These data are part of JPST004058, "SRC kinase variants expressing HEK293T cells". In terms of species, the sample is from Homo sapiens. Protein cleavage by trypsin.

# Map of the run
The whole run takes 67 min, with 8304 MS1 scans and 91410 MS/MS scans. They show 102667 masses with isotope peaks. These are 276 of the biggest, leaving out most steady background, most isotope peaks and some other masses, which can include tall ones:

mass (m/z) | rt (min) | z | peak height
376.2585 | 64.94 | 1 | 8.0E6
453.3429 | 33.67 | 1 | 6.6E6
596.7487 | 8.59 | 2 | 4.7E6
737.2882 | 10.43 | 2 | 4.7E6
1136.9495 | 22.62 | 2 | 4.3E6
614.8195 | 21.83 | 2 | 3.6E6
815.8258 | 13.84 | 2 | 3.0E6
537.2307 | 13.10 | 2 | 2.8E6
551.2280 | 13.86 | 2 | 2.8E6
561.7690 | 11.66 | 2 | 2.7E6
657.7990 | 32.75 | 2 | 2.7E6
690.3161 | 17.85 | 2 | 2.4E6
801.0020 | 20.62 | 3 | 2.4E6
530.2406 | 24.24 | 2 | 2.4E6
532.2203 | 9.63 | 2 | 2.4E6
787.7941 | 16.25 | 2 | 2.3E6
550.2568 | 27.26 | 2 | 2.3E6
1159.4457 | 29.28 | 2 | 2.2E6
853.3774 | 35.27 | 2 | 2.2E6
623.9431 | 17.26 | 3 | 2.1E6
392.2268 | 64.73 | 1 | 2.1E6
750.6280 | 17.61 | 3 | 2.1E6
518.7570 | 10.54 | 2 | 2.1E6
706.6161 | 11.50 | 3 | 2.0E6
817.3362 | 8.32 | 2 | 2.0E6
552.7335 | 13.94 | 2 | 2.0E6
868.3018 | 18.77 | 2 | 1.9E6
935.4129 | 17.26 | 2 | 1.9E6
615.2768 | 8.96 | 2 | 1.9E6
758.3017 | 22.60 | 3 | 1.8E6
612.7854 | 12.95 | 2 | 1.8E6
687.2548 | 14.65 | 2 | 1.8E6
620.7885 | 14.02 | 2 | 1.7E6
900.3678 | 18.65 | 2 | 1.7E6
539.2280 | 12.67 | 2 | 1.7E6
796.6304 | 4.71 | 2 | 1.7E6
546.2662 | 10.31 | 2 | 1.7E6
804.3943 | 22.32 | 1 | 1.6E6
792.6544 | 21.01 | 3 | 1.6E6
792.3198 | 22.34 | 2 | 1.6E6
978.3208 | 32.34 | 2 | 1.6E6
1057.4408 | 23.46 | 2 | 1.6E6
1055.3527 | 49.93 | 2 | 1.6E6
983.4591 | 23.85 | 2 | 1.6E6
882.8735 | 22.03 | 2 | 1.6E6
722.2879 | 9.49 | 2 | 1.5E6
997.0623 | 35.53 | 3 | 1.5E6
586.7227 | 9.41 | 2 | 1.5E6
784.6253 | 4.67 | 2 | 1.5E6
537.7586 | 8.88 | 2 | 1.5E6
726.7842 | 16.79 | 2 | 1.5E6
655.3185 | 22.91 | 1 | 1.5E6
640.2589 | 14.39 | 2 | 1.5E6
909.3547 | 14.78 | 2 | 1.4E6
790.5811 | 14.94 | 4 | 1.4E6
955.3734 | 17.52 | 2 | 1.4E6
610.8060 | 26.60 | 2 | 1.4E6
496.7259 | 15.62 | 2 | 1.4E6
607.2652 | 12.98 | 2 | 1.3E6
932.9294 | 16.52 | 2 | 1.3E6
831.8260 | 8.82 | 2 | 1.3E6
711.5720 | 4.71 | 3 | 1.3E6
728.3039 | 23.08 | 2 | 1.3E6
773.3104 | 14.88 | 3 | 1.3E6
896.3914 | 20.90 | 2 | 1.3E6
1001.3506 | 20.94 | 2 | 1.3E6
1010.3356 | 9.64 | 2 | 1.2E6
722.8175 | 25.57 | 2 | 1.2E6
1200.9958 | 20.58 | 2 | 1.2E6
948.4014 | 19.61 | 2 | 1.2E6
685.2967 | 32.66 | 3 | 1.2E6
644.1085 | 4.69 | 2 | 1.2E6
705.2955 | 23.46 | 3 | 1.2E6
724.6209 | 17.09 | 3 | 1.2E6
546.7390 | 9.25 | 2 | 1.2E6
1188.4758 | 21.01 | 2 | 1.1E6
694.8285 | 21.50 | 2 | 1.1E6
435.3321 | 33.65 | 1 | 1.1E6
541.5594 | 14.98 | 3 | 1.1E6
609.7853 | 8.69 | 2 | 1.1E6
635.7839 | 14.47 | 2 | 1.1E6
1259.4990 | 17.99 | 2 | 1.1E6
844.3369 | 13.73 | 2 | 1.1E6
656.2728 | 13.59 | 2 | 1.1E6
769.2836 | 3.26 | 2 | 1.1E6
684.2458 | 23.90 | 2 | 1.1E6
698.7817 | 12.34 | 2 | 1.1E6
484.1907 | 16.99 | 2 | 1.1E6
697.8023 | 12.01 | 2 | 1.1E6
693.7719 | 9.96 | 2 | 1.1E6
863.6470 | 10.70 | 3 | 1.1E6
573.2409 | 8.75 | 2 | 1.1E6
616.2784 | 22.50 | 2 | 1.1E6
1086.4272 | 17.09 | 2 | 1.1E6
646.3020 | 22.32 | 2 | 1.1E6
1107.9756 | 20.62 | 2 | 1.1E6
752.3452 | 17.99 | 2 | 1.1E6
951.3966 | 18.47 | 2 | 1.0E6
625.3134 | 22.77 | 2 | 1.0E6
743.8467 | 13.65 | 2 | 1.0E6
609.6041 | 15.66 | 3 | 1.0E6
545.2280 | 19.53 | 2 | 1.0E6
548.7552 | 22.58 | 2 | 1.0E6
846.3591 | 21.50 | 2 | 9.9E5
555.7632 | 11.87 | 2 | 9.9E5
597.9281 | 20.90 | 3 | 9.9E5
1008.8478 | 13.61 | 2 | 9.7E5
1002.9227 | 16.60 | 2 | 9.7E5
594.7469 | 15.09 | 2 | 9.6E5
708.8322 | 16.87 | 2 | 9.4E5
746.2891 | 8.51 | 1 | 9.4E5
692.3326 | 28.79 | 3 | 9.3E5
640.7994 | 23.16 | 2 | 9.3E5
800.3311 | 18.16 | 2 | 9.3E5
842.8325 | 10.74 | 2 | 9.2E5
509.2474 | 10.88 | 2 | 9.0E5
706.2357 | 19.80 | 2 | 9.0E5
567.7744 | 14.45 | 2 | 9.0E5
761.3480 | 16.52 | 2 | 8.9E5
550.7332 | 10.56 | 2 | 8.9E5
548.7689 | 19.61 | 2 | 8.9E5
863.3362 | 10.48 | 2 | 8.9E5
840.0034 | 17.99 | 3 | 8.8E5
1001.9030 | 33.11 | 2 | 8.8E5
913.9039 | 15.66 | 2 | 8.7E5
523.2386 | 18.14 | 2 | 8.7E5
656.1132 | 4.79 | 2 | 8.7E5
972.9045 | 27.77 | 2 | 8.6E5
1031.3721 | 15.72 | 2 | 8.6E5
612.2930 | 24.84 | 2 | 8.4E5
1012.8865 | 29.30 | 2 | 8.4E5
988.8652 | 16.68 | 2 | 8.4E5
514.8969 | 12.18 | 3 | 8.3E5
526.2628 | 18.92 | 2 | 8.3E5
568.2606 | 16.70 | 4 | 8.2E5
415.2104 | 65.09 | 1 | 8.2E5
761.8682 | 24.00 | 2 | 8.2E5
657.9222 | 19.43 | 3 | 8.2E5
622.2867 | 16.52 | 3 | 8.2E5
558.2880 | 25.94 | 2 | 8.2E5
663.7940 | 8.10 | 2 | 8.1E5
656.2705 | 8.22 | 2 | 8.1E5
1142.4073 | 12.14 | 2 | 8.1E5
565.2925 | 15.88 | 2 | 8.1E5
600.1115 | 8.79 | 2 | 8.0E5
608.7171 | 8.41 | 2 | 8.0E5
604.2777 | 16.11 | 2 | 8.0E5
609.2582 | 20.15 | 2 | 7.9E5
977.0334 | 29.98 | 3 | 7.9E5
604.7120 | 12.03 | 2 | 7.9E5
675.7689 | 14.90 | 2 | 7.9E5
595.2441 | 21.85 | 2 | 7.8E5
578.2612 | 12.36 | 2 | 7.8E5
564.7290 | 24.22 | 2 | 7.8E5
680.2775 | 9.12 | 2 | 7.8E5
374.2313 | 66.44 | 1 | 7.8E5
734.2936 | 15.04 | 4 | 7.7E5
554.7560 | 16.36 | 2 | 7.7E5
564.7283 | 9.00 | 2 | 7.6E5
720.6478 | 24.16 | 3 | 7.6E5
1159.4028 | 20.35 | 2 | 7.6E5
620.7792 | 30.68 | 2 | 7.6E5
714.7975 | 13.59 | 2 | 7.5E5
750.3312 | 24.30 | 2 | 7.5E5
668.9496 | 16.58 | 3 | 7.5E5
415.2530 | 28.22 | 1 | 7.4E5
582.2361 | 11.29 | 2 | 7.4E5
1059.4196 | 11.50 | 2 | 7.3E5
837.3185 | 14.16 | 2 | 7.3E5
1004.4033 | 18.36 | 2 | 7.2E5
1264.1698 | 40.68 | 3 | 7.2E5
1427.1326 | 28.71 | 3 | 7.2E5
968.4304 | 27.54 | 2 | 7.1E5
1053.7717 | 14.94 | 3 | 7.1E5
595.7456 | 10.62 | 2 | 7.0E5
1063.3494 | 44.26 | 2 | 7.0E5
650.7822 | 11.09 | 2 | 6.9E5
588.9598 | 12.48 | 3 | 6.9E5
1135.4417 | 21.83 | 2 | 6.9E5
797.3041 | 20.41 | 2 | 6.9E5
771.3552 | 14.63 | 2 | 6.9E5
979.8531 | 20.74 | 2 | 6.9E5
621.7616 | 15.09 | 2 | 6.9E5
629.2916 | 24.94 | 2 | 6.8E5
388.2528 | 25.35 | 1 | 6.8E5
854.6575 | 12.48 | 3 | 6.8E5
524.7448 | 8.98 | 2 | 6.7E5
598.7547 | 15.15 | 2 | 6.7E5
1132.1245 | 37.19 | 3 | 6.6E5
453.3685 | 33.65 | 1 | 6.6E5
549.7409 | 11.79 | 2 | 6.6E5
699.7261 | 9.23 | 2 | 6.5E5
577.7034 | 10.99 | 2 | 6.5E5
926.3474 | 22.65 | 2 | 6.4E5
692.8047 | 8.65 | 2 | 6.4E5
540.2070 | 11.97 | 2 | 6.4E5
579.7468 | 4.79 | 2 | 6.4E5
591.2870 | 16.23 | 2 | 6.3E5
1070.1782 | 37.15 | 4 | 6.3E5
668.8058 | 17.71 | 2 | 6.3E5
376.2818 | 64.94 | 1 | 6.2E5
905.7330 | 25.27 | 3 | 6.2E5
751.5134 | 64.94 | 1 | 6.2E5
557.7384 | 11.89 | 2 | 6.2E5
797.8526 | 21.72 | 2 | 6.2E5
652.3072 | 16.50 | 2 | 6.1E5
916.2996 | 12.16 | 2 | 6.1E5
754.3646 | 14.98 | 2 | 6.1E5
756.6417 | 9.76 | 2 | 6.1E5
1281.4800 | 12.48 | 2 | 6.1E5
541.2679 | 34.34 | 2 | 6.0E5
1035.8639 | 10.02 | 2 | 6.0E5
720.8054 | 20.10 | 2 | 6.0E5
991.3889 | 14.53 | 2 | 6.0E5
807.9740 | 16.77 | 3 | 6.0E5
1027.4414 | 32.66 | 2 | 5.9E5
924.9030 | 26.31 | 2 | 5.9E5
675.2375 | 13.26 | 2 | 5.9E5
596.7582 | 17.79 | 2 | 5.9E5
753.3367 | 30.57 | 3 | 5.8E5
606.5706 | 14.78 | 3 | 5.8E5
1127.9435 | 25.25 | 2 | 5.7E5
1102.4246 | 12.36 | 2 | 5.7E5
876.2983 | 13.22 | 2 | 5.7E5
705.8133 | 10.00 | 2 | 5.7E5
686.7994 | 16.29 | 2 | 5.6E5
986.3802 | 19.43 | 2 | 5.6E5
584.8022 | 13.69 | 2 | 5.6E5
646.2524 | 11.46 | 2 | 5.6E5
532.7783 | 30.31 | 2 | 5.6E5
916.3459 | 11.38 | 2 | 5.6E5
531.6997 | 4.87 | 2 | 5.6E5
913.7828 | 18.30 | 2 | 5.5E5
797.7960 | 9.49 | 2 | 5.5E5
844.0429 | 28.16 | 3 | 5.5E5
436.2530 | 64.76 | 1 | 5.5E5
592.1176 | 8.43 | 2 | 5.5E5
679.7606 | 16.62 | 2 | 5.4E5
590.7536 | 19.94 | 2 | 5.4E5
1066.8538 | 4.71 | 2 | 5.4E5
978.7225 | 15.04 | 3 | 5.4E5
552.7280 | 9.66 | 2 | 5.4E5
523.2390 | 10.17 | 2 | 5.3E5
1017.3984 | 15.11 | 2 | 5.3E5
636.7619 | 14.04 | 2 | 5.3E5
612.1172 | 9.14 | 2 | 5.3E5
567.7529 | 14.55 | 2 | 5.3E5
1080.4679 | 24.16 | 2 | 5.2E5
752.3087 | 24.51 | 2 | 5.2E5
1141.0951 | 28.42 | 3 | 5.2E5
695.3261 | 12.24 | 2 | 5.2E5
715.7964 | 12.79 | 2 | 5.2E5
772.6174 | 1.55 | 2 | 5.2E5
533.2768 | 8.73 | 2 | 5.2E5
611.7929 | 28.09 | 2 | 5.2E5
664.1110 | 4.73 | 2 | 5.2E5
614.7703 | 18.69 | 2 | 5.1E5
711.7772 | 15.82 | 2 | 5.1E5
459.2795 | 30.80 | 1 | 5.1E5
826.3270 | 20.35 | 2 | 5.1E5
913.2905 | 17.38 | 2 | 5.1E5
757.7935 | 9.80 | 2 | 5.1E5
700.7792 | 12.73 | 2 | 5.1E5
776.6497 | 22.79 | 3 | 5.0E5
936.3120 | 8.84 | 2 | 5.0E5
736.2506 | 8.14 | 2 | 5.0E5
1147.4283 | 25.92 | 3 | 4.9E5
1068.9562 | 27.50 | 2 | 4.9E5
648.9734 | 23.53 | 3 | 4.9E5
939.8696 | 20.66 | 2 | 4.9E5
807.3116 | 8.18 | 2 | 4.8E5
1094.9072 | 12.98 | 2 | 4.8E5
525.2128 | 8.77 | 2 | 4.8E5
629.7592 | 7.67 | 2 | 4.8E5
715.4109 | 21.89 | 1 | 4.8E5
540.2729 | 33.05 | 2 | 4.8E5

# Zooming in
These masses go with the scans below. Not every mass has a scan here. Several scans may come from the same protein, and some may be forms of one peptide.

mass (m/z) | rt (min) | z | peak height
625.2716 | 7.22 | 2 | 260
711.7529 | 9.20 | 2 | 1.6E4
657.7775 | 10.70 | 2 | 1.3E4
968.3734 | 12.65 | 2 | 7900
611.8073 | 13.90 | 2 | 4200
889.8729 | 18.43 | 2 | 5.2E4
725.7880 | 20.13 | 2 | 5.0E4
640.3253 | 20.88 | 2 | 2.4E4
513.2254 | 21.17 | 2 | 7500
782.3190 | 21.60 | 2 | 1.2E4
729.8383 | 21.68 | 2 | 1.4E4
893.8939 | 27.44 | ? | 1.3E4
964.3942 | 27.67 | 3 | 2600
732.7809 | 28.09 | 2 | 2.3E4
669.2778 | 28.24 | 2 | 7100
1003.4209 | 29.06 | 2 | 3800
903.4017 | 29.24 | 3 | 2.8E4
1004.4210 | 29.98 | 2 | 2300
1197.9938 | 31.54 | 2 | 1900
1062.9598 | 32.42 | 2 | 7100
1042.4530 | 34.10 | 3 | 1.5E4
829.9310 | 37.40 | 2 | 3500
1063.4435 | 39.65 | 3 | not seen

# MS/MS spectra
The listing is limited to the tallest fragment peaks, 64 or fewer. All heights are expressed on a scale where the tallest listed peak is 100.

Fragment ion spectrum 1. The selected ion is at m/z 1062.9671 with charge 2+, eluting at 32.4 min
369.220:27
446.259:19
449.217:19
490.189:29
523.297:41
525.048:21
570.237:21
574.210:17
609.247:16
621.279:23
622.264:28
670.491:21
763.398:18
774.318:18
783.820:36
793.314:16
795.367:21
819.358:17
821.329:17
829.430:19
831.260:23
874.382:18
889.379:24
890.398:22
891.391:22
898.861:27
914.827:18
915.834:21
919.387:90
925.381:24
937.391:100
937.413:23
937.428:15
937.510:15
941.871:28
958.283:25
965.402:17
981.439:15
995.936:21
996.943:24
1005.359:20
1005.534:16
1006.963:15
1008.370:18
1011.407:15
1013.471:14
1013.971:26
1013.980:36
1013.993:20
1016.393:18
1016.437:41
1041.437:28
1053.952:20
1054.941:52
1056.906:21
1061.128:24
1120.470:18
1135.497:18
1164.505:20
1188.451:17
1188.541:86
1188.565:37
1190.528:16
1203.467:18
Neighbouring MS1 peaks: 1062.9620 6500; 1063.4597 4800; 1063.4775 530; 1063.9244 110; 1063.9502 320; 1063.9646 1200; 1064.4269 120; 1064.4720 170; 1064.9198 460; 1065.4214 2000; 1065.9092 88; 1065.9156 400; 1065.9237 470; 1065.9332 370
Fragment annotation:
369.220: y3 +PPR
523.297: y5 +PG
889.379: y9
1188.541: y12 +PTT
981.439: y18(2+)
937.391: b7
1135.497: b9 +PT
919.387: b7-H2O
1016.437: b8-H2O
1013.980: p-H3PO4(2+)
1053.952: p-H2O(2+)
574.210: int. WEEE
Potential peptides:
* YWEEETVPTTAGAS[Phospho]PGPPR (confidence 85%)

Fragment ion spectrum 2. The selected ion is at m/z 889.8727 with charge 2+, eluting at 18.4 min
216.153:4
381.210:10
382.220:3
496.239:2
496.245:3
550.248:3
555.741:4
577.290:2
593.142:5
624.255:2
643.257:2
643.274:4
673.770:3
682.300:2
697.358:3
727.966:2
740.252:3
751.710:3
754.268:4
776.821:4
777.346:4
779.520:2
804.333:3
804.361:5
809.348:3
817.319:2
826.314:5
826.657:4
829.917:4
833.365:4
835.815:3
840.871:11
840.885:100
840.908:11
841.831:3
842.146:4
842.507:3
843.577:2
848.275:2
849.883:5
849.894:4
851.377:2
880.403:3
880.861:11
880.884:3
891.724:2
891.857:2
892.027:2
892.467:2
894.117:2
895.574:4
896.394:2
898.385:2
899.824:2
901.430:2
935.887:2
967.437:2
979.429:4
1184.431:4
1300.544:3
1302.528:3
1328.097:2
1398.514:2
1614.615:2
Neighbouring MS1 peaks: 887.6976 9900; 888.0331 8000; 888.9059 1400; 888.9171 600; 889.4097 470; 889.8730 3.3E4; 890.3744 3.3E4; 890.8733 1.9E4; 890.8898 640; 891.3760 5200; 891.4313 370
Fragment annotation:
381.210: y3 +FSK
496.239: y4 +D
804.333: y15(2+)
1184.431: b12
1398.514: b14 +VD
577.290: y5-H2O
880.403: y8-NH3
898.385: b10-H3PO4
1300.544: b14-H3PO4
1614.615: b16-H2O
840.885: p-H3PO4(2+)
880.861: p-H2O(2+)
Potential peptides:
* GNGSGGS[Phospho]RENSTVDFSK (confidence 40%)
* GNGS[Phospho]GGSRENSTVDFSK (confidence 35%)
* GNGSGGSRENS[Phospho]TVDFSK (confidence 10%)
The peaks do not settle the modification site.

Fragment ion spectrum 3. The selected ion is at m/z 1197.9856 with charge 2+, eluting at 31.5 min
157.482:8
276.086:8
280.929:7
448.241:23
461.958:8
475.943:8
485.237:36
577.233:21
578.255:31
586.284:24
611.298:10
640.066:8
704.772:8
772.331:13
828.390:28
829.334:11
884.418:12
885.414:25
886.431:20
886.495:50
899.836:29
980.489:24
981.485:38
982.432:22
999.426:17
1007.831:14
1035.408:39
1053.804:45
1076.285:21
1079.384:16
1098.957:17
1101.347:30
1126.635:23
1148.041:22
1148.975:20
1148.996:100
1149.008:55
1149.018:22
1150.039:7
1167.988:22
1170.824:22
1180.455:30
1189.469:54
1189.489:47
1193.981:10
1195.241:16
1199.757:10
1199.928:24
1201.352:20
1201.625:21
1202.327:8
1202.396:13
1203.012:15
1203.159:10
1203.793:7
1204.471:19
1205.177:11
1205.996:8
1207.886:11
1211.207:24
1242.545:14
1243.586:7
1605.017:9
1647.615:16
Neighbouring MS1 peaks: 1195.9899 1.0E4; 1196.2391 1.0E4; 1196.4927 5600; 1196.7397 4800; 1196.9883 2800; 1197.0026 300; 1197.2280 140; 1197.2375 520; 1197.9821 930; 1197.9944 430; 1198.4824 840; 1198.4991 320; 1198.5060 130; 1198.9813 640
Fragment annotation:
448.241: y4
611.298: y5 +Y
884.418: y7 +LC[Carbamidomethyl]
999.426: y8 +D
1098.957: y18(2+)
485.237: b5
586.284: b6 +T
982.432: y8-NH3
1148.996: p-H3PO4(2+)
1189.469: p-NH3(2+)
Potential peptides:
* TPQASTYSY[Phospho]ETSDLC[Carbamidomethyl]YTAEK (confidence 30%)
* TPQASTY[Phospho]SYETSDLC[Carbamidomethyl]YTAEK (confidence 30%)
* TPQASTYSYETS[Phospho]DLC[Carbamidomethyl]YTAEK (confidence 15%)
* TPQASTYSYET[Phospho]SDLC[Carbamidomethyl]YTAEK (confidence 10%)
The peaks do not settle the modification site.

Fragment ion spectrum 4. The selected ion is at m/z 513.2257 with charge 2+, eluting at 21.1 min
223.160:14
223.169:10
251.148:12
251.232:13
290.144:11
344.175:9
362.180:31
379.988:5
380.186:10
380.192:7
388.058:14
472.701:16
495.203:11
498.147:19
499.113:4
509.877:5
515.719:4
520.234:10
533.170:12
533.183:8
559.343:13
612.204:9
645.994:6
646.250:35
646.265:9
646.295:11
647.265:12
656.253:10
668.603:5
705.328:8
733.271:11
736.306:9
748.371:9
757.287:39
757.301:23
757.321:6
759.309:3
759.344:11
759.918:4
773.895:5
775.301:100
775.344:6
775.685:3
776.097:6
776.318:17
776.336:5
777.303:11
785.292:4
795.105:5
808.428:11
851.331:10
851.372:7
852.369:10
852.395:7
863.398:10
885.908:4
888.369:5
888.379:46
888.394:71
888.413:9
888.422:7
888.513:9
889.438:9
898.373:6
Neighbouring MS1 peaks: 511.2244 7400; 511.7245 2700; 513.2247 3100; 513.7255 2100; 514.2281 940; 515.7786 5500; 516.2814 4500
Fragment annotation:
290.144: y2 +DR
533.170: y3 +Y[Phospho]
646.265: y4 +L
775.301: y5 +E
888.379: y6 +L
251.148: b2 +HL
380.192: b3 +E
736.306: b5 +LY[Phospho]
851.331: b6 +D
757.287: y5-H2O
362.180: b3-H2O
Potential peptides:
* HLELY[Phospho]DR (confidence 99%)

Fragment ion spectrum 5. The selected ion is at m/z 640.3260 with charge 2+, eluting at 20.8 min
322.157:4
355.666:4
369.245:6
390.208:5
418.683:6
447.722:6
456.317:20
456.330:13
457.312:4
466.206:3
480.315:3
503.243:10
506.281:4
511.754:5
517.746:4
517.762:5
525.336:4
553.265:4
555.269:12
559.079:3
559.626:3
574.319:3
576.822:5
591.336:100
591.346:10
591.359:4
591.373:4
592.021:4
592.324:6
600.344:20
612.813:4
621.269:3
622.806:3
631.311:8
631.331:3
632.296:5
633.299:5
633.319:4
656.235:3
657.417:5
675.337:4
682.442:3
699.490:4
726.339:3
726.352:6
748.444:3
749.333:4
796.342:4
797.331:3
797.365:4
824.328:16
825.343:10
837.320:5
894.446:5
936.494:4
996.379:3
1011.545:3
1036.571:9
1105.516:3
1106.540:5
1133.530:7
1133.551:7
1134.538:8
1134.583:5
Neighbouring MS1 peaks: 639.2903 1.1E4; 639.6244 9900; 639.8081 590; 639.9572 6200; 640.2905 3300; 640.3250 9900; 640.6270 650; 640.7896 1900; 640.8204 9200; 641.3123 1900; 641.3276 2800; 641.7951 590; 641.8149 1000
Fragment annotation:
456.317: y4
390.208: y6(2+) +RS[Phospho]
894.446: y7 +D
447.722: y7(2+)
511.754: y8(2+) +Q
555.269: y9(2+) +S
824.328: b7
1133.530: b10 +PLV
525.336: y5-H3PO4
503.243: y8-NH3(2+)
1011.545: y9-H3PO4
506.281: y9-H3PO4(2+)
726.352: b7-H3PO4
936.494: b9-H3PO4
591.336: p-H3PO4(2+)
631.311: p-H2O(2+)
1134.538: b10 13C
Potential peptides:
* GISQDRS[Phospho]PLVK (confidence 99%)

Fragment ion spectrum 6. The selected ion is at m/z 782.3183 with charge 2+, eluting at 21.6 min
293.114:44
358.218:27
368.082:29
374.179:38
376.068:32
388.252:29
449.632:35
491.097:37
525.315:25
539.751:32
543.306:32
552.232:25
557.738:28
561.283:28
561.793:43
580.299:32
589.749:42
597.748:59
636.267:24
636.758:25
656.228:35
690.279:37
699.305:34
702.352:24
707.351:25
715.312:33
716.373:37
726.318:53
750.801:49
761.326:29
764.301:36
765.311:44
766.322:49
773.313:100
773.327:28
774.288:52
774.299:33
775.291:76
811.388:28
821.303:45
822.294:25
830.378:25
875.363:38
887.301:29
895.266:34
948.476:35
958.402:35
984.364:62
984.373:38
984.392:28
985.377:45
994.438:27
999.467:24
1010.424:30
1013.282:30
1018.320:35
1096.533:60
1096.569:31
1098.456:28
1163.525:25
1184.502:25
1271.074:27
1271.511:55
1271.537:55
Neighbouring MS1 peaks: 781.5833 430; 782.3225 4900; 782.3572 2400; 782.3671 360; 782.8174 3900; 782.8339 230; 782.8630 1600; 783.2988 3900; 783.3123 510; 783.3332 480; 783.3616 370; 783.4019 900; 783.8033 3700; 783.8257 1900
Fragment annotation:
821.303: y6
984.373: y7 +Y
1184.502: y9 +SL
1271.511: y10 +S
636.267: y10(2+)
293.114: b2 +YE
958.402: b8
773.313: p-H2O(2+)
985.377: y7 13C
Potential peptides:
* YESSLYSQEY[Phospho]SK (confidence 50%)
* YESSLYSQEYS[Phospho]K (confidence 10%)
The peaks do not settle the modification site.

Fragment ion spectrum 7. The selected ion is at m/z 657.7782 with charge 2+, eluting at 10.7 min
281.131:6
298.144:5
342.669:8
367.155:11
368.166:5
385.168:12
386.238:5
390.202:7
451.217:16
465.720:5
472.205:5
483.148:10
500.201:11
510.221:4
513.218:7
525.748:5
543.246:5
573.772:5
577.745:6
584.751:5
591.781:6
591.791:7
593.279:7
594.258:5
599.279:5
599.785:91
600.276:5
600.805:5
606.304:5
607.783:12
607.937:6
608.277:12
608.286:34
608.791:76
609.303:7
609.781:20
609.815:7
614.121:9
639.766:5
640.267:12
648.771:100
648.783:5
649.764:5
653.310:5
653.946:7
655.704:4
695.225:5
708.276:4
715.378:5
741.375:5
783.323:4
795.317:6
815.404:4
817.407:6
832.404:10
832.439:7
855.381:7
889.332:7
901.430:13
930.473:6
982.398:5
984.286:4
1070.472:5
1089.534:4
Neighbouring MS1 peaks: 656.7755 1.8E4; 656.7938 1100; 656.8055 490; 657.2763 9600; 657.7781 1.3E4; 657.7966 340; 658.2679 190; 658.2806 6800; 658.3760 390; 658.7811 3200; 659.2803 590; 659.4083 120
Fragment annotation:
606.304: y5
832.404: y7 +PE
500.201: y8(2+) +S[Phospho]
483.148: b4
386.238: y3-H2O
901.430: y8-H3PO4
451.217: y8-H3PO4(2+)
584.751: y10-NH3(2+)
298.144: b3-H2O
385.168: b4-H3PO4
1070.472: b10-H3PO4
608.791: p-H3PO4(2+)
648.771: p-H2O(2+)
Potential peptides:
* ESVS[Phospho]PEDSEKK (confidence 90%)

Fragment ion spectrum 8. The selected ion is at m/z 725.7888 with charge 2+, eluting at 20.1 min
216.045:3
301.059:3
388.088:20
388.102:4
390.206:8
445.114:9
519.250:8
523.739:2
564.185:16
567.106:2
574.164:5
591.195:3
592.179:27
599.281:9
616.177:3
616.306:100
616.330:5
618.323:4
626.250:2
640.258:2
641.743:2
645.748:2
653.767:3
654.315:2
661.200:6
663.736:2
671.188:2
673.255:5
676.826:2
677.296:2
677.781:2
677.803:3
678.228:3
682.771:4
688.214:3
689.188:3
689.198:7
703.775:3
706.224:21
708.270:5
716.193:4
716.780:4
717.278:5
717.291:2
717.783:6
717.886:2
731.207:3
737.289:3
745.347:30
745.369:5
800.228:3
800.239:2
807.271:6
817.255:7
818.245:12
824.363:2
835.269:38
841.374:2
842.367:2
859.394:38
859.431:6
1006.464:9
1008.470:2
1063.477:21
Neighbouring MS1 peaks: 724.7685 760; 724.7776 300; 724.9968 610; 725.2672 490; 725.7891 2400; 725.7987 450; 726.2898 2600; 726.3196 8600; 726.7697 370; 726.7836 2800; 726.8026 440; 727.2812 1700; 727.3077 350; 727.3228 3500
Fragment annotation:
390.206: y3 +QSR
519.250: y4 +E
616.306: y5 +P
745.347: y6 +E
859.394: y7 +N
1006.464: y8 +F
1063.477: y9 +G
653.767: y10(2+) +Y[Phospho]
388.088: b3 +SGY[Phospho]
445.114: b4 +G
592.179: b5 +F
706.224: b6 +N
835.269: b7 +E
599.281: y5-NH3
841.374: y7-H2O
842.367: y7-NH3
523.739: y9-NH3(2+)
673.255: y11-H2O(2+)
574.164: b5-H2O
688.214: b6-H2O
689.198: b6-NH3
817.255: b7-H2O
818.245: b7-NH3
564.185: a5
678.228: a6
807.271: a7
716.780: p-H2O(2+)
717.278: p-NH3(2+)
301.059: int. GY[Phospho]
216.045: immonium Y(ph)
717.783: p-NH3(2+) 13C
Potential peptides:
* SGY[Phospho]GFNEPEQSR (confidence 99%)

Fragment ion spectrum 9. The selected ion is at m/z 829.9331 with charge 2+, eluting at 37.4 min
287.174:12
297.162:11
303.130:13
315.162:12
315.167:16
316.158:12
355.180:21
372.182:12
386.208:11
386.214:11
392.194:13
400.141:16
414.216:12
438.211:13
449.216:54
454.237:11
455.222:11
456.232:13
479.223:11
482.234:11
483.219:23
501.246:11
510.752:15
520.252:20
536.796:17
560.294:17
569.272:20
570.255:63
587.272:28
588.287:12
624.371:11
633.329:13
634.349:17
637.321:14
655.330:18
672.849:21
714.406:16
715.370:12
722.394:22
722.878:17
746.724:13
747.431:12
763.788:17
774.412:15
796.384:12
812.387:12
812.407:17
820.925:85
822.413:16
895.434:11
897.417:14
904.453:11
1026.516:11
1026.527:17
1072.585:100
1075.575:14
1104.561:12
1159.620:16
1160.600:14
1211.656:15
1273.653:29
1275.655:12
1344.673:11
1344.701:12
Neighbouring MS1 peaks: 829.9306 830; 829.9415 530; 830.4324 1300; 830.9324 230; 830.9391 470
Fragment annotation:
392.194: y3 +MNK
449.216: y4 +G
520.252: y5 +A
633.329: y6 +L
1072.585: y10
536.796: y10(2+)
1159.620: y11 +S
1273.653: y12 +N
637.321: y12(2+)
1344.701: y13 +A
672.849: y13(2+)
722.394: y14(2+) +V
315.167: b3 +NTV
386.208: b4 +A
587.272: b6 +NS
812.387: b8 +PQ
1026.516: b10 +TL
482.234: b5-H2O
483.219: b5-NH3
569.272: b6-H2O
570.255: b6-NH3
895.434: b9-H2O
287.174: a3
820.925: p-H2O(2+)
624.371: int. PQTLLA
Potential peptides:
* NTVANSPQTLLAGMNK (confidence 99%)

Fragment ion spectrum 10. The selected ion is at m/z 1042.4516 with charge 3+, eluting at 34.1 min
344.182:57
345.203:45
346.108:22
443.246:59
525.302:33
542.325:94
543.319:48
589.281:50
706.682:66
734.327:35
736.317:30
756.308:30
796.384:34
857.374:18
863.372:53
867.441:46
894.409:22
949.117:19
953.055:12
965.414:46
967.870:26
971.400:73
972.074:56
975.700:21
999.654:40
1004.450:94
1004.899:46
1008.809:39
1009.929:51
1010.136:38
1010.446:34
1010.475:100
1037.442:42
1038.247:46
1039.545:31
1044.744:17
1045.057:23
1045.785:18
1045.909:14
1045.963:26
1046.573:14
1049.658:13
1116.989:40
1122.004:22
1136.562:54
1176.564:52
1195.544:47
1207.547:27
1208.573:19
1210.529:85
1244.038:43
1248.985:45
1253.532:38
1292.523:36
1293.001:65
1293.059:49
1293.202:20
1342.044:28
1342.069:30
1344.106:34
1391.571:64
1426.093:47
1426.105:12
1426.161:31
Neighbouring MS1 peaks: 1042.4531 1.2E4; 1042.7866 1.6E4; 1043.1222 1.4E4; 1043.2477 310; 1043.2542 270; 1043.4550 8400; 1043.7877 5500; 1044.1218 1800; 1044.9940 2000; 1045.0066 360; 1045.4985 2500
Fragment annotation:
589.281: y5
1248.985: y22(2+)
1292.523: y23(2+) +S
1342.044: y24(2+) +V
1391.571: y25(2+) +V
344.182: b3 +TLE
443.246: b4 +V
542.325: b5 +V
1293.059: y24-H3PO4(2+)
Potential peptides:
* TLEVVSPSQSVTGSAGHTPYY[Phospho]QS[Phospho]PTDEK (confidence 20%)
* TLEVVSPSQSVTGSAGHTPY[Phospho]YQS[Phospho]PTDEK (confidence 10%)
* TLEVVSPSQSVTGSAGHT[Phospho]PYYQS[Phospho]PTDEK (confidence 10%)
The peaks do not settle the modification site.

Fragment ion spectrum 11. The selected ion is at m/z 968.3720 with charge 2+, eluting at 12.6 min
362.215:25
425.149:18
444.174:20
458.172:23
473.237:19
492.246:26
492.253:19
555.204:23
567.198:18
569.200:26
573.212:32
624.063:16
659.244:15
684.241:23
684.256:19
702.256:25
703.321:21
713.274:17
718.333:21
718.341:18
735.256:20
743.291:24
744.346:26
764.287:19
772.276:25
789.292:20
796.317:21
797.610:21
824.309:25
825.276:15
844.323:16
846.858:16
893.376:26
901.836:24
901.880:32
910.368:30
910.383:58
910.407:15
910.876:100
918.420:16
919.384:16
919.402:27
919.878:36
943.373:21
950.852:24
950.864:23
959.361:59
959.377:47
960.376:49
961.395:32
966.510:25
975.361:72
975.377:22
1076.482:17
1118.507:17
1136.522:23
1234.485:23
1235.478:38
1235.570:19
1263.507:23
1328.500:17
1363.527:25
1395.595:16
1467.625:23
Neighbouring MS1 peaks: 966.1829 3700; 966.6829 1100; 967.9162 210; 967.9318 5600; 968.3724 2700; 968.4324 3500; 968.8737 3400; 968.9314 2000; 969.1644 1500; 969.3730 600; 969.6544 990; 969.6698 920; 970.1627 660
Fragment annotation:
975.361: y8
1234.485: y11 +SAT
1363.527: y12 +E
444.174: b5
573.212: b6 +E
702.256: b7 +E
789.292: b8 +S
473.237: y4-H2O
1136.522: y11-H3PO4
555.204: b6-H2O
684.241: b7-H2O
943.373: b10-H2O
919.384: p-H3PO4(2+)
959.361: p-H2O(2+)
Potential peptides:
* EGGEAEESATDTTS[Phospho]ETNK (confidence 45%)
* EGGEAEESATDTT[Phospho]SETNK (confidence 20%)
* EGGEAEESATDTTSET[Phospho]NK (confidence 15%)
* EGGEAEESATDT[Phospho]TSETNK (confidence 10%)
The peaks do not settle the modification site.

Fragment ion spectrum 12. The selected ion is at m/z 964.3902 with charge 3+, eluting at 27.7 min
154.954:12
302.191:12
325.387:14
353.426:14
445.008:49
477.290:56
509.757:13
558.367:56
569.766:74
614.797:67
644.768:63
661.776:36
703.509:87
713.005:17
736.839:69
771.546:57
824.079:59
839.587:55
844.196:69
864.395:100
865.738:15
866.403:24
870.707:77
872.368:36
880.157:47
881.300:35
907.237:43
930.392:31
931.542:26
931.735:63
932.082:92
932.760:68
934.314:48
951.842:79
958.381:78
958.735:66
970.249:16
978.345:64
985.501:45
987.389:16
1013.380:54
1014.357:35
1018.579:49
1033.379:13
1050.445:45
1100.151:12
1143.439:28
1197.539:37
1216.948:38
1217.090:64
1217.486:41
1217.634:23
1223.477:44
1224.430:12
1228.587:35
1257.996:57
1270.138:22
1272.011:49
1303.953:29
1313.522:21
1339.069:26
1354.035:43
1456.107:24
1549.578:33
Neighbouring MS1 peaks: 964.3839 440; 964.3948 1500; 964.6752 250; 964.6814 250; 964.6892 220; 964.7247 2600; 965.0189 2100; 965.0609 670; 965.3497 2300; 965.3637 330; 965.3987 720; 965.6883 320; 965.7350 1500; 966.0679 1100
Fragment annotation:
864.395: y7
1354.035: y23(2+)
985.501: b9
1228.587: b11 +QD
614.797: b11(2+)
736.839: b13(2+) +DE
1143.439: b20(2+)
881.300: y15-NH3(2+)
872.368: b16-H3PO4(2+)
1313.522: b23-H2O(2+)
931.735: p-H3PO4(3+)
958.381: p-H2O(3+)
Potential peptides:
* ALFKPPEDSQDDESDS[Phospho]DAEEEQTTK (confidence 45%)
* ALFKPPEDSQDDES[Phospho]DSDAEEEQTTK (confidence 45%)
The peaks do not settle the modification site.

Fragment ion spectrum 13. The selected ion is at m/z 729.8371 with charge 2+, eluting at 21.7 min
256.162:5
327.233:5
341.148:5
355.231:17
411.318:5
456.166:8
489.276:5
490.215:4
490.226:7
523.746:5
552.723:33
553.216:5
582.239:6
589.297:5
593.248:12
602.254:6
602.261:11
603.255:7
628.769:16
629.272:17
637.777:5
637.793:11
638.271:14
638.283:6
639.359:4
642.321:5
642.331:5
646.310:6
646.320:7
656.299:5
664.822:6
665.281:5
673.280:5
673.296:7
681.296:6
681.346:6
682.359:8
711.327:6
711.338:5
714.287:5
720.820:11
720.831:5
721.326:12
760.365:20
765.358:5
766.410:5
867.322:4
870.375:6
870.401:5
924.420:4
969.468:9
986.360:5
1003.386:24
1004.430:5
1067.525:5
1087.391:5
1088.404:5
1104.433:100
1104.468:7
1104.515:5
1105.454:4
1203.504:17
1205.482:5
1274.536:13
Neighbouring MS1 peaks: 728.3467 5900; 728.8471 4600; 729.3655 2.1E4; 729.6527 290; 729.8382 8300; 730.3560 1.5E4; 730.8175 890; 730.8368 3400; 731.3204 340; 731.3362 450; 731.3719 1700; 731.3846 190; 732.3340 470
Fragment annotation:
490.226: y4
589.297: y5 +V
646.310: y6 +G
760.365: y7 +N
1003.386: y8 +Y[Phospho]
1104.433: y9 +T
552.723: y9(2+)
1203.504: y10 +V
602.254: y10(2+)
1274.536: y11 +A
637.777: y11(2+)
673.296: y12(2+) +A
256.162: b3 +LAA
355.231: b4 +V
870.375: b8
986.360: y8-NH3
1087.391: y9-NH3
593.248: y10-H2O(2+)
628.769: y11-H2O(2+)
629.272: y11-NH3(2+)
681.296: b6-H2O
720.831: p-H2O(2+)
721.326: p-NH3(2+)
638.283: y11(2+) 13C
1088.404: y9-NH3 13C
Potential peptides:
* LAAVTY[Phospho]NGVDNNK (confidence 99%)

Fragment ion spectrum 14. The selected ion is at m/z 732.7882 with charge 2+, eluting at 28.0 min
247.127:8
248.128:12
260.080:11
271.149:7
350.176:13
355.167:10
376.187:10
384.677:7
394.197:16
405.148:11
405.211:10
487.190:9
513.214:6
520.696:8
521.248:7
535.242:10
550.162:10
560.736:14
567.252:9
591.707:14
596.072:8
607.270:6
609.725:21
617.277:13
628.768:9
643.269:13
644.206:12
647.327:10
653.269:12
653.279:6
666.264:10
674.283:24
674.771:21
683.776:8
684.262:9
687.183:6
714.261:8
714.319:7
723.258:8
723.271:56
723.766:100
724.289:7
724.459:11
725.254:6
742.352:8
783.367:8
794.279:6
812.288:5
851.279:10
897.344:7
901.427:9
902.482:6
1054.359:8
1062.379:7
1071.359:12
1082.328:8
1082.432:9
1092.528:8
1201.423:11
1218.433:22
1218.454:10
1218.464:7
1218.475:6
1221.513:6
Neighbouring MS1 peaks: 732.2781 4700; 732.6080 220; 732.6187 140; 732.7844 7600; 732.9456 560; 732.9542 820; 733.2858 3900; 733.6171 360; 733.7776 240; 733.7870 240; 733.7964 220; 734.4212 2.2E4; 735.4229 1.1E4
Fragment annotation:
247.127: y2 +LD
394.197: y3 +F
653.279: y6 +SGD
271.149: b2 +RN
725.254: b6
812.288: b7 +S
1071.359: b10 +SGD
1218.433: b11 +F
609.725: b11(2+)
666.264: b12(2+) +L
376.187: y3-H2O
714.319: b7-H3PO4
794.279: b7-H2O
1054.359: b10-NH3
487.190: b10-H3PO4(2+)
1201.423: b11-NH3
560.736: b11-H3PO4(2+)
617.277: b12-H3PO4(2+)
723.766: p-H2O(2+)
Potential peptides:
* RNS[Phospho]SEASSGDFLD (confidence 50%)
* RNSS[Phospho]EASSGDFLD (confidence 45%)
The peaks do not settle the modification site.

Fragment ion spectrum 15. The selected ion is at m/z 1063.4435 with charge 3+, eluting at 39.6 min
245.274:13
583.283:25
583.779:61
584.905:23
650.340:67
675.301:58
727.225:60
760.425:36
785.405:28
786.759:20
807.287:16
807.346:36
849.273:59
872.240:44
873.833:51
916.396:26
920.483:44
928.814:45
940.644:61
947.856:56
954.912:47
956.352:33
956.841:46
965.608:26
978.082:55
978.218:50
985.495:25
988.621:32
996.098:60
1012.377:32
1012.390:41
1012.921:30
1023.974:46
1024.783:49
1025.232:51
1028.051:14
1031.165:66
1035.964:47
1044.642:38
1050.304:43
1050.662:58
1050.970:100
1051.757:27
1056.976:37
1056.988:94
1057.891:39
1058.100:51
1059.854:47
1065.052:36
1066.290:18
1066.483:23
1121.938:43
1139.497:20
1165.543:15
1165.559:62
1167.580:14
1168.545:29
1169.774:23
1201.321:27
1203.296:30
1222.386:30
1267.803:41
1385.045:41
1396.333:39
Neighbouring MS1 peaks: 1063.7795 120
Fragment annotation:
1165.559: y10
583.283: y10(2+)
1139.497: b10
1012.390: b18(2+)
Potential peptides:
* VLSGNC[Carbamidomethyl]NHQEGTS[Phospho]SDDELPSAEMIDFQK (confidence 20%)
* VLSGNC[Carbamidomethyl]NHQEGTSS[Phospho]DDELPSAEMIDFQK (confidence 20%)
* VLSGNC[Carbamidomethyl]NHQEGT[Phospho]SSDDELPSAEMIDFQK (confidence 10%)
* VLS[Phospho]GNC[Carbamidomethyl]NHQEGTSSDDELPSAEMIDFQK (confidence 5%)
The peaks do not settle the modification site.

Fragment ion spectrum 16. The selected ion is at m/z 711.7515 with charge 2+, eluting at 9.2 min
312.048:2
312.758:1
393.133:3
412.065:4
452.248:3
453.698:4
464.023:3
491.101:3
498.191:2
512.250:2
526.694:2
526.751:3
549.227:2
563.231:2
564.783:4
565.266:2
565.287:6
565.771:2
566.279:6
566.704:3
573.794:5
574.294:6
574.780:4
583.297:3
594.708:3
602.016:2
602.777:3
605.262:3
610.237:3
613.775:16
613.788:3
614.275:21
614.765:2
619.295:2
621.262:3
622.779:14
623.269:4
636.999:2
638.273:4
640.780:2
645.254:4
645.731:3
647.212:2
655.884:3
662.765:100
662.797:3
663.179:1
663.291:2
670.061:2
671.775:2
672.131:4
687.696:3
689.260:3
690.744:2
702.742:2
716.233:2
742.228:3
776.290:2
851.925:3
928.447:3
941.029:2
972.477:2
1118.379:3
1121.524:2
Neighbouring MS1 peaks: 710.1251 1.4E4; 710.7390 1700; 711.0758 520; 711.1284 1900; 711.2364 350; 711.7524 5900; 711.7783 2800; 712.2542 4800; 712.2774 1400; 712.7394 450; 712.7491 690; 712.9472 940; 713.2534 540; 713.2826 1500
Fragment annotation:
512.250: y4
776.290: y6 +S[Phospho]P
491.101: b3 +S[Phospho]RS[Phospho]
647.212: b4 +R
393.133: b3-H3PO4
549.227: b4-H3PO4
716.233: b5-H3PO4
662.765: p-H3PO4(2+)
702.742: p-H2O(2+)
Potential peptides:
* S[Phospho]RS[Phospho]RS[Phospho]PYSSR (confidence 15%)
* S[Phospho]RS[Phospho]RSPY[Phospho]SSR (confidence 5%)
The peaks do not settle the modification site.

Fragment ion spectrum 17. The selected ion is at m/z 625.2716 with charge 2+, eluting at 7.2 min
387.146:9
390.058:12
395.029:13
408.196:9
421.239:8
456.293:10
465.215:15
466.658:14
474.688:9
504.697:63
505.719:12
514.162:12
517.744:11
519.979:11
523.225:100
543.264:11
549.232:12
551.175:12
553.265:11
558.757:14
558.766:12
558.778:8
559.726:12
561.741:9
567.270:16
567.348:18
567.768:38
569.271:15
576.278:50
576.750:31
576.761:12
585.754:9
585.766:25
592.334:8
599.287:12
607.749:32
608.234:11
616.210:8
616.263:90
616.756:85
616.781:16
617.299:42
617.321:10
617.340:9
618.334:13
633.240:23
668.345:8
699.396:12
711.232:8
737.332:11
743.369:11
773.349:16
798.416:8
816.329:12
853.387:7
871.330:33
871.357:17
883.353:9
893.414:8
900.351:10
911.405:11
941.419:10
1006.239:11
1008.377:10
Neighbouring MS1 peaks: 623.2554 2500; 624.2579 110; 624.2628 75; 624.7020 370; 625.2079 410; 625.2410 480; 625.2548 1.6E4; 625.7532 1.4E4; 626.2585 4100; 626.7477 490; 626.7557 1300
Fragment annotation:
617.299: y6
871.330: y8 +SS[Phospho]
504.697: y9(2+) +H
633.240: b5
599.287: y6-H2O
773.349: y8-H3PO4
616.210: b5-NH3
883.353: b8-H2O
576.278: p-H3PO4(2+)
616.263: p-H2O(2+)
616.756: p-NH3(2+)
Potential peptides:
* QLHSS[Phospho]PGNSSR (confidence 65%)
* QLHS[Phospho]SPGNSSR (confidence 25%)
The peaks do not settle the modification site.

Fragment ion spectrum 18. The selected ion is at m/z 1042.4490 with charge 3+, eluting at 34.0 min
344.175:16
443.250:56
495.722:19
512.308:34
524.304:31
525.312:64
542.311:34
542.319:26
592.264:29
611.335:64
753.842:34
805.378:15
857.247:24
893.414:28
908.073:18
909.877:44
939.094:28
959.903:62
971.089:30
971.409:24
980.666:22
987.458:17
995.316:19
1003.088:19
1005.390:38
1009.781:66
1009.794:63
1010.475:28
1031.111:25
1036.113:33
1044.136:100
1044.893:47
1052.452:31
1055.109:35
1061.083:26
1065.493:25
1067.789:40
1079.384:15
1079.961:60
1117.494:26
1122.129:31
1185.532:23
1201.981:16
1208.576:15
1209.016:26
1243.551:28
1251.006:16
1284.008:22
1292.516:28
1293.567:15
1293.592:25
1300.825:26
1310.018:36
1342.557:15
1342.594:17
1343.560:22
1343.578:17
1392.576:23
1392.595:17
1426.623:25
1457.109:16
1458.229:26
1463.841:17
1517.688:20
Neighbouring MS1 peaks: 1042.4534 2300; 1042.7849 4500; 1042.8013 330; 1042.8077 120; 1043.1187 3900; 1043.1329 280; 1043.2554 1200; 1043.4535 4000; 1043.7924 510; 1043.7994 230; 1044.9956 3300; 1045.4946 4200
Fragment annotation:
959.903: y17(2+)
1209.016: y22(2+)
1292.516: y23(2+) +S[Phospho]
443.250: b4
542.319: b5 +V
1185.532: b22(2+)
1284.008: y23-NH3(2+)
1342.594: y25-H3PO4(2+)
524.304: b5-H2O
611.335: b6-H3PO4
1009.794: p-H3PO4(3+)
Potential peptides:
* TLEVVS[Phospho]PSQSVTGSAGHTPYYQS[Phospho]PTDEK (confidence 50%)
* TLEVVS[Phospho]PSQSVTGSAGHTPY[Phospho]YQSPTDEK (confidence 10%)
The peaks do not settle the modification site.

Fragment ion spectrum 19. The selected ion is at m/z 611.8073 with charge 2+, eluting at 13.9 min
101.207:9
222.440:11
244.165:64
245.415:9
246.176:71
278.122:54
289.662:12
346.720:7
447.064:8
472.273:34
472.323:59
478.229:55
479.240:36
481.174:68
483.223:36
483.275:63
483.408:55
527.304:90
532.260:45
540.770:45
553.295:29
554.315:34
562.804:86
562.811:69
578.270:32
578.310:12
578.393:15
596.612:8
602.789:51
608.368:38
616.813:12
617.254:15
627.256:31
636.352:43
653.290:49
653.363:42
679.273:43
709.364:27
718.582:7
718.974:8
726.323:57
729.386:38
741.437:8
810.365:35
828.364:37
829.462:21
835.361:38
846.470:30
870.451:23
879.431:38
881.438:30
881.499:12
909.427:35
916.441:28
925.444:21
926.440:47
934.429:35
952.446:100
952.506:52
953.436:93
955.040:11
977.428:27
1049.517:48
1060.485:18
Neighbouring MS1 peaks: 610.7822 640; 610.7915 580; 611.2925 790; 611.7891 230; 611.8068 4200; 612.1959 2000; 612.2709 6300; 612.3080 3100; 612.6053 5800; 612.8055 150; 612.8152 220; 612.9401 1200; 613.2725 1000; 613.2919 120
Fragment annotation:
246.176: y2 +VK
472.273: y4 +PE
653.290: y5 +T[Phospho]
952.446: y8 +PTT
540.770: y9(2+) +K
977.428: b9
934.429: y8-H2O
532.260: y9-NH3(2+)
527.304: y10-H3PO4(2+)
553.295: b6-NH3
653.363: b7-H3PO4
562.811: p-H3PO4(2+)
Potential peptides:
* AAKPTTT[Phospho]PEVK (confidence 70%)
* AAKPTT[Phospho]TPEVK (confidence 15%)
* AAKPT[Phospho]TTPEVK (confidence 10%)
The peaks do not settle the modification site.

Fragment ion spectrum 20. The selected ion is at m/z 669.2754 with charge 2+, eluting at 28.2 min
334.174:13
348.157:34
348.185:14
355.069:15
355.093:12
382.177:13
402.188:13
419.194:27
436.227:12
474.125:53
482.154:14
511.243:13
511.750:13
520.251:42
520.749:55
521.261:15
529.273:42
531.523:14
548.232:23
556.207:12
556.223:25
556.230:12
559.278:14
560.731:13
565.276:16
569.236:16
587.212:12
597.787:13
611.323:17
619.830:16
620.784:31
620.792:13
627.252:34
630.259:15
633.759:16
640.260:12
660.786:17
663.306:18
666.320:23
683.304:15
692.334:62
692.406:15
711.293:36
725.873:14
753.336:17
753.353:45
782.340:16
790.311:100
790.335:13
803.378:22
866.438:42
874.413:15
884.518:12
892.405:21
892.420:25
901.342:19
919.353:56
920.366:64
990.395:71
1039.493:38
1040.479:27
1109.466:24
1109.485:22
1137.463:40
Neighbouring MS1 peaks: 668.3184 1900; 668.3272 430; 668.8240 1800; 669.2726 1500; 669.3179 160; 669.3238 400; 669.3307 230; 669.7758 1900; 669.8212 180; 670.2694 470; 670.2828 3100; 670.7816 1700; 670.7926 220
Fragment annotation:
556.207: y4
627.252: y5 +A
790.311: y6 +Y
919.353: y7 +E
990.395: y8 +A
1137.463: y9 +F
569.236: y9(2+)
633.759: y10(2+) +E
348.157: b3 +AEF
419.194: b4 +A
548.232: b5 +E
711.293: b6 +Y
782.340: b7 +A
529.273: y5-H3PO4
692.334: y6-H3PO4
901.342: y7-H2O
892.420: y8-H3PO4
1039.493: y9-H3PO4
520.251: y9-H3PO4(2+)
560.731: y9-NH3(2+)
683.304: a6
Potential peptides:
* AEFAEYAS[Phospho]VDR (confidence 99%)

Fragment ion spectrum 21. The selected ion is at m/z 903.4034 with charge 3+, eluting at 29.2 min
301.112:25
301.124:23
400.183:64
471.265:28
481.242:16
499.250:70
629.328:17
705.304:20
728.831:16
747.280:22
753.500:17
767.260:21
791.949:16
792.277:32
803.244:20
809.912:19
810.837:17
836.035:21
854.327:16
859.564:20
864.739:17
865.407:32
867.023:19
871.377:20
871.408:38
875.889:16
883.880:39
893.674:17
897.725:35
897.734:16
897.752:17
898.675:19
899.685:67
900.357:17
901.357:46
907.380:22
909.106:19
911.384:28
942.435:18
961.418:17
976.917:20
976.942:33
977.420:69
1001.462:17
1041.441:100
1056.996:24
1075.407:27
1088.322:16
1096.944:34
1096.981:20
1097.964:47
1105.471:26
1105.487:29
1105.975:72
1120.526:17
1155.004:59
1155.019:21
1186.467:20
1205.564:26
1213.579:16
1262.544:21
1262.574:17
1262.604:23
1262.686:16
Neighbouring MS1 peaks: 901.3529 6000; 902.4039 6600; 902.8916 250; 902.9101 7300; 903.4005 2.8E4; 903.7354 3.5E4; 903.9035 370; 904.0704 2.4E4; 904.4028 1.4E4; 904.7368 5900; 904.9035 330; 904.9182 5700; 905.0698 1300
Fragment annotation:
629.328: y6
883.880: y15(2+)
976.917: y16(2+) +W
1041.441: y17(2+) +E
1105.471: y18(2+) +Q
1155.004: y19(2+) +V
301.112: b3 +GQD
400.183: b4 +V
499.250: b5 +V
942.435: b8 +QEW
911.384: b15(2+)
810.837: y14-H2O(2+)
1096.944: y18-NH3(2+)
481.242: b5-H2O
897.725: p-NH3(3+)
Potential peptides:
* GQDVVQEWQETS[Phospho]PTREEPAGEQK (confidence 65%)
* GQDVVQEWQETSPT[Phospho]REEPAGEQK (confidence 10%)
* GQDVVQEWQET[Phospho]SPTREEPAGEQK (confidence 10%)
The peaks do not settle the modification site.

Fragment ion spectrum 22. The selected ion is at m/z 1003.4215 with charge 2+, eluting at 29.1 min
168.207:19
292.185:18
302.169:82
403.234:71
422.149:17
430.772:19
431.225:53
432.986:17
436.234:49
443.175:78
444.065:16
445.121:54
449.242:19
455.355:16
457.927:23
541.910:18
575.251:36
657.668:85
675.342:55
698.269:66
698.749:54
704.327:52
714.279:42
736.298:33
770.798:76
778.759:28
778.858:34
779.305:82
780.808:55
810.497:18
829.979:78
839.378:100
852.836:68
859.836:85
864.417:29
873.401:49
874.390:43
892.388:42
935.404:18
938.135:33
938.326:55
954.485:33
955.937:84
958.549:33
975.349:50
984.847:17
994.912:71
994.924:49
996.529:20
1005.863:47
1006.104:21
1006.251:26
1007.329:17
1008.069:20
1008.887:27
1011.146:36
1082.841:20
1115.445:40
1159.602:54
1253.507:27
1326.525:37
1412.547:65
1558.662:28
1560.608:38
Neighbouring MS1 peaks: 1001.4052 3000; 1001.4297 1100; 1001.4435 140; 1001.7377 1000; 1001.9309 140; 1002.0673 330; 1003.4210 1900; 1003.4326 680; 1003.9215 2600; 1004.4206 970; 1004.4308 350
Fragment annotation:
436.234: y4
1115.445: y9
779.305: y13(2+)
852.836: y14(2+) +F
302.169: b3 +ITS
449.242: b4 +F
675.342: b6 +PE
770.798: y13-NH3(2+)
431.225: b4-H2O
873.401: b8-H2O
994.912: p-NH3(2+)
443.175: int. PESE
Potential peptides:
* ITSFPESEGY[Phospho]SYETSTK (confidence 70%)
* ITSFPESEGYSY[Phospho]ETSTK (confidence 15%)
The peaks do not settle the modification site.

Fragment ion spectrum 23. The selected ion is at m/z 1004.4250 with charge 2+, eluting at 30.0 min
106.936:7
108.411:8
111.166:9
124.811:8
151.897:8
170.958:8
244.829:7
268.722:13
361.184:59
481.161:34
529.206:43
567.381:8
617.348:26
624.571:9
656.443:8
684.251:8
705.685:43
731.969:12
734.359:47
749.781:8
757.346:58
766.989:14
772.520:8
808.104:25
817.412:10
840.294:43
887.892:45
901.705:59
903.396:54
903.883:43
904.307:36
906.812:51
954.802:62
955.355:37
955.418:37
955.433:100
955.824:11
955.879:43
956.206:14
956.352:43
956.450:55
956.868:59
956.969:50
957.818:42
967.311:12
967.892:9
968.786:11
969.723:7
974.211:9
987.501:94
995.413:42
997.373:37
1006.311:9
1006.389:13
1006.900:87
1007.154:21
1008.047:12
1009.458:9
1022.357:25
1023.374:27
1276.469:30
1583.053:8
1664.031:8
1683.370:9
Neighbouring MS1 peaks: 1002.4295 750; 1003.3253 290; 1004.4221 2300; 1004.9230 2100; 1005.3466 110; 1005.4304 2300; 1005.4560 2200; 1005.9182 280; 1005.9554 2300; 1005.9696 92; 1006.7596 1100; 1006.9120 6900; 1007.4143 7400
Fragment annotation: no assignments
Potential peptides: no peptide assigned

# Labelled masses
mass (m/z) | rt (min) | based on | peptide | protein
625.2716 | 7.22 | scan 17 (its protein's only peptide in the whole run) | QLHSS[Phospho]PGNSSR (site uncertain) | CRYBG1 (rests on one peptide)
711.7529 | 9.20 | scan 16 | S[Phospho]RS[Phospho]RS[Phospho]PYSSR (only a guess) | CDK13, if the peptide is right
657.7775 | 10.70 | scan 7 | ESVS[Phospho]PEDSEKK | RFC1
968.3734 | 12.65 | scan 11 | EGGEAEESATDTTS[Phospho]ETNK (site uncertain) | PAG1
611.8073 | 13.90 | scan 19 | AAKPTTT[Phospho]PEVK (site uncertain) | MAP1B
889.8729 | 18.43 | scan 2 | GNGSGGS[Phospho]RENSTVDFSK (site uncertain) | SLC4A7 (or a close relative)
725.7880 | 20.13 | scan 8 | SGY[Phospho]GFNEPEQSR | ZNF326
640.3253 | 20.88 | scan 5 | GISQDRS[Phospho]PLVK | ARHGAP21
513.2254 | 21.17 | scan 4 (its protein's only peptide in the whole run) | HLELY[Phospho]DR | UTP15 (rests on one peptide)
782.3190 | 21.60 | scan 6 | YESSLYSQEY[Phospho]SK (uncertain) | MAP1B, if the peptide is right
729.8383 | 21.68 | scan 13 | LAAVTY[Phospho]NGVDNNK | SEPTIN7
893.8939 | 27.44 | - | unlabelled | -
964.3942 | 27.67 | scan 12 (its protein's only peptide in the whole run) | ALFKPPEDSQDDESDS[Phospho]DAEEEQTTK (site uncertain) | THOC5 (rests on one peptide)
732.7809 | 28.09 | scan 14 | RNS[Phospho]SEASSGDFLD (site uncertain) | JPT1
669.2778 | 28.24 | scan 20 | AEFAEYAS[Phospho]VDR | PAG1
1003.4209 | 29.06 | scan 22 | ITSFPESEGY[Phospho]SYETSTK (site uncertain) | MAP1B
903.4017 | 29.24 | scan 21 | GQDVVQEWQETS[Phospho]PTREEPAGEQK (site uncertain) | MAP1A
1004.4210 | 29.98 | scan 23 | unlabelled | -
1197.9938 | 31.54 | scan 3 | TPQASTYSY[Phospho]ETSDLC[Carbamidomethyl]YTAEK (site uncertain) | MAP1B
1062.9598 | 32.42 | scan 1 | YWEEETVPTTAGAS[Phospho]PGPPR | WDR46
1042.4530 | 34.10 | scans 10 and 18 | TLEVVS[Phospho]PSQSVTGSAGHTPYYQS[Phospho]PTDEK (uncertain) | MAP1B, if the peptide is right
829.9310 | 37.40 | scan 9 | NTVANSPQTLLAGMNK | ABCE1
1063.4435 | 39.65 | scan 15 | VLSGNC[Carbamidomethyl]NHQEGTS[Phospho]SDDELPSAEMIDFQK (only a guess) | GCFC2, if the peptide is right

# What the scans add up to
- Scans 3, 19 and 22: 3 peptides of Microtubule-associated protein 1B (MAP1B, P46821). These scans cover residues 2014-2030, 2051-2070 and 2299-2309 of its 2468 residues. Scans 6, 10 and 18 may belong here too.
- Scans 11 and 20: 2 peptides of Phosphoprotein associated with glycosphingolipid-enriched microdomains 1 (PAG1, Q9NWQ8). These scans cover residues 222-232 and 275-292 of its 432 residues.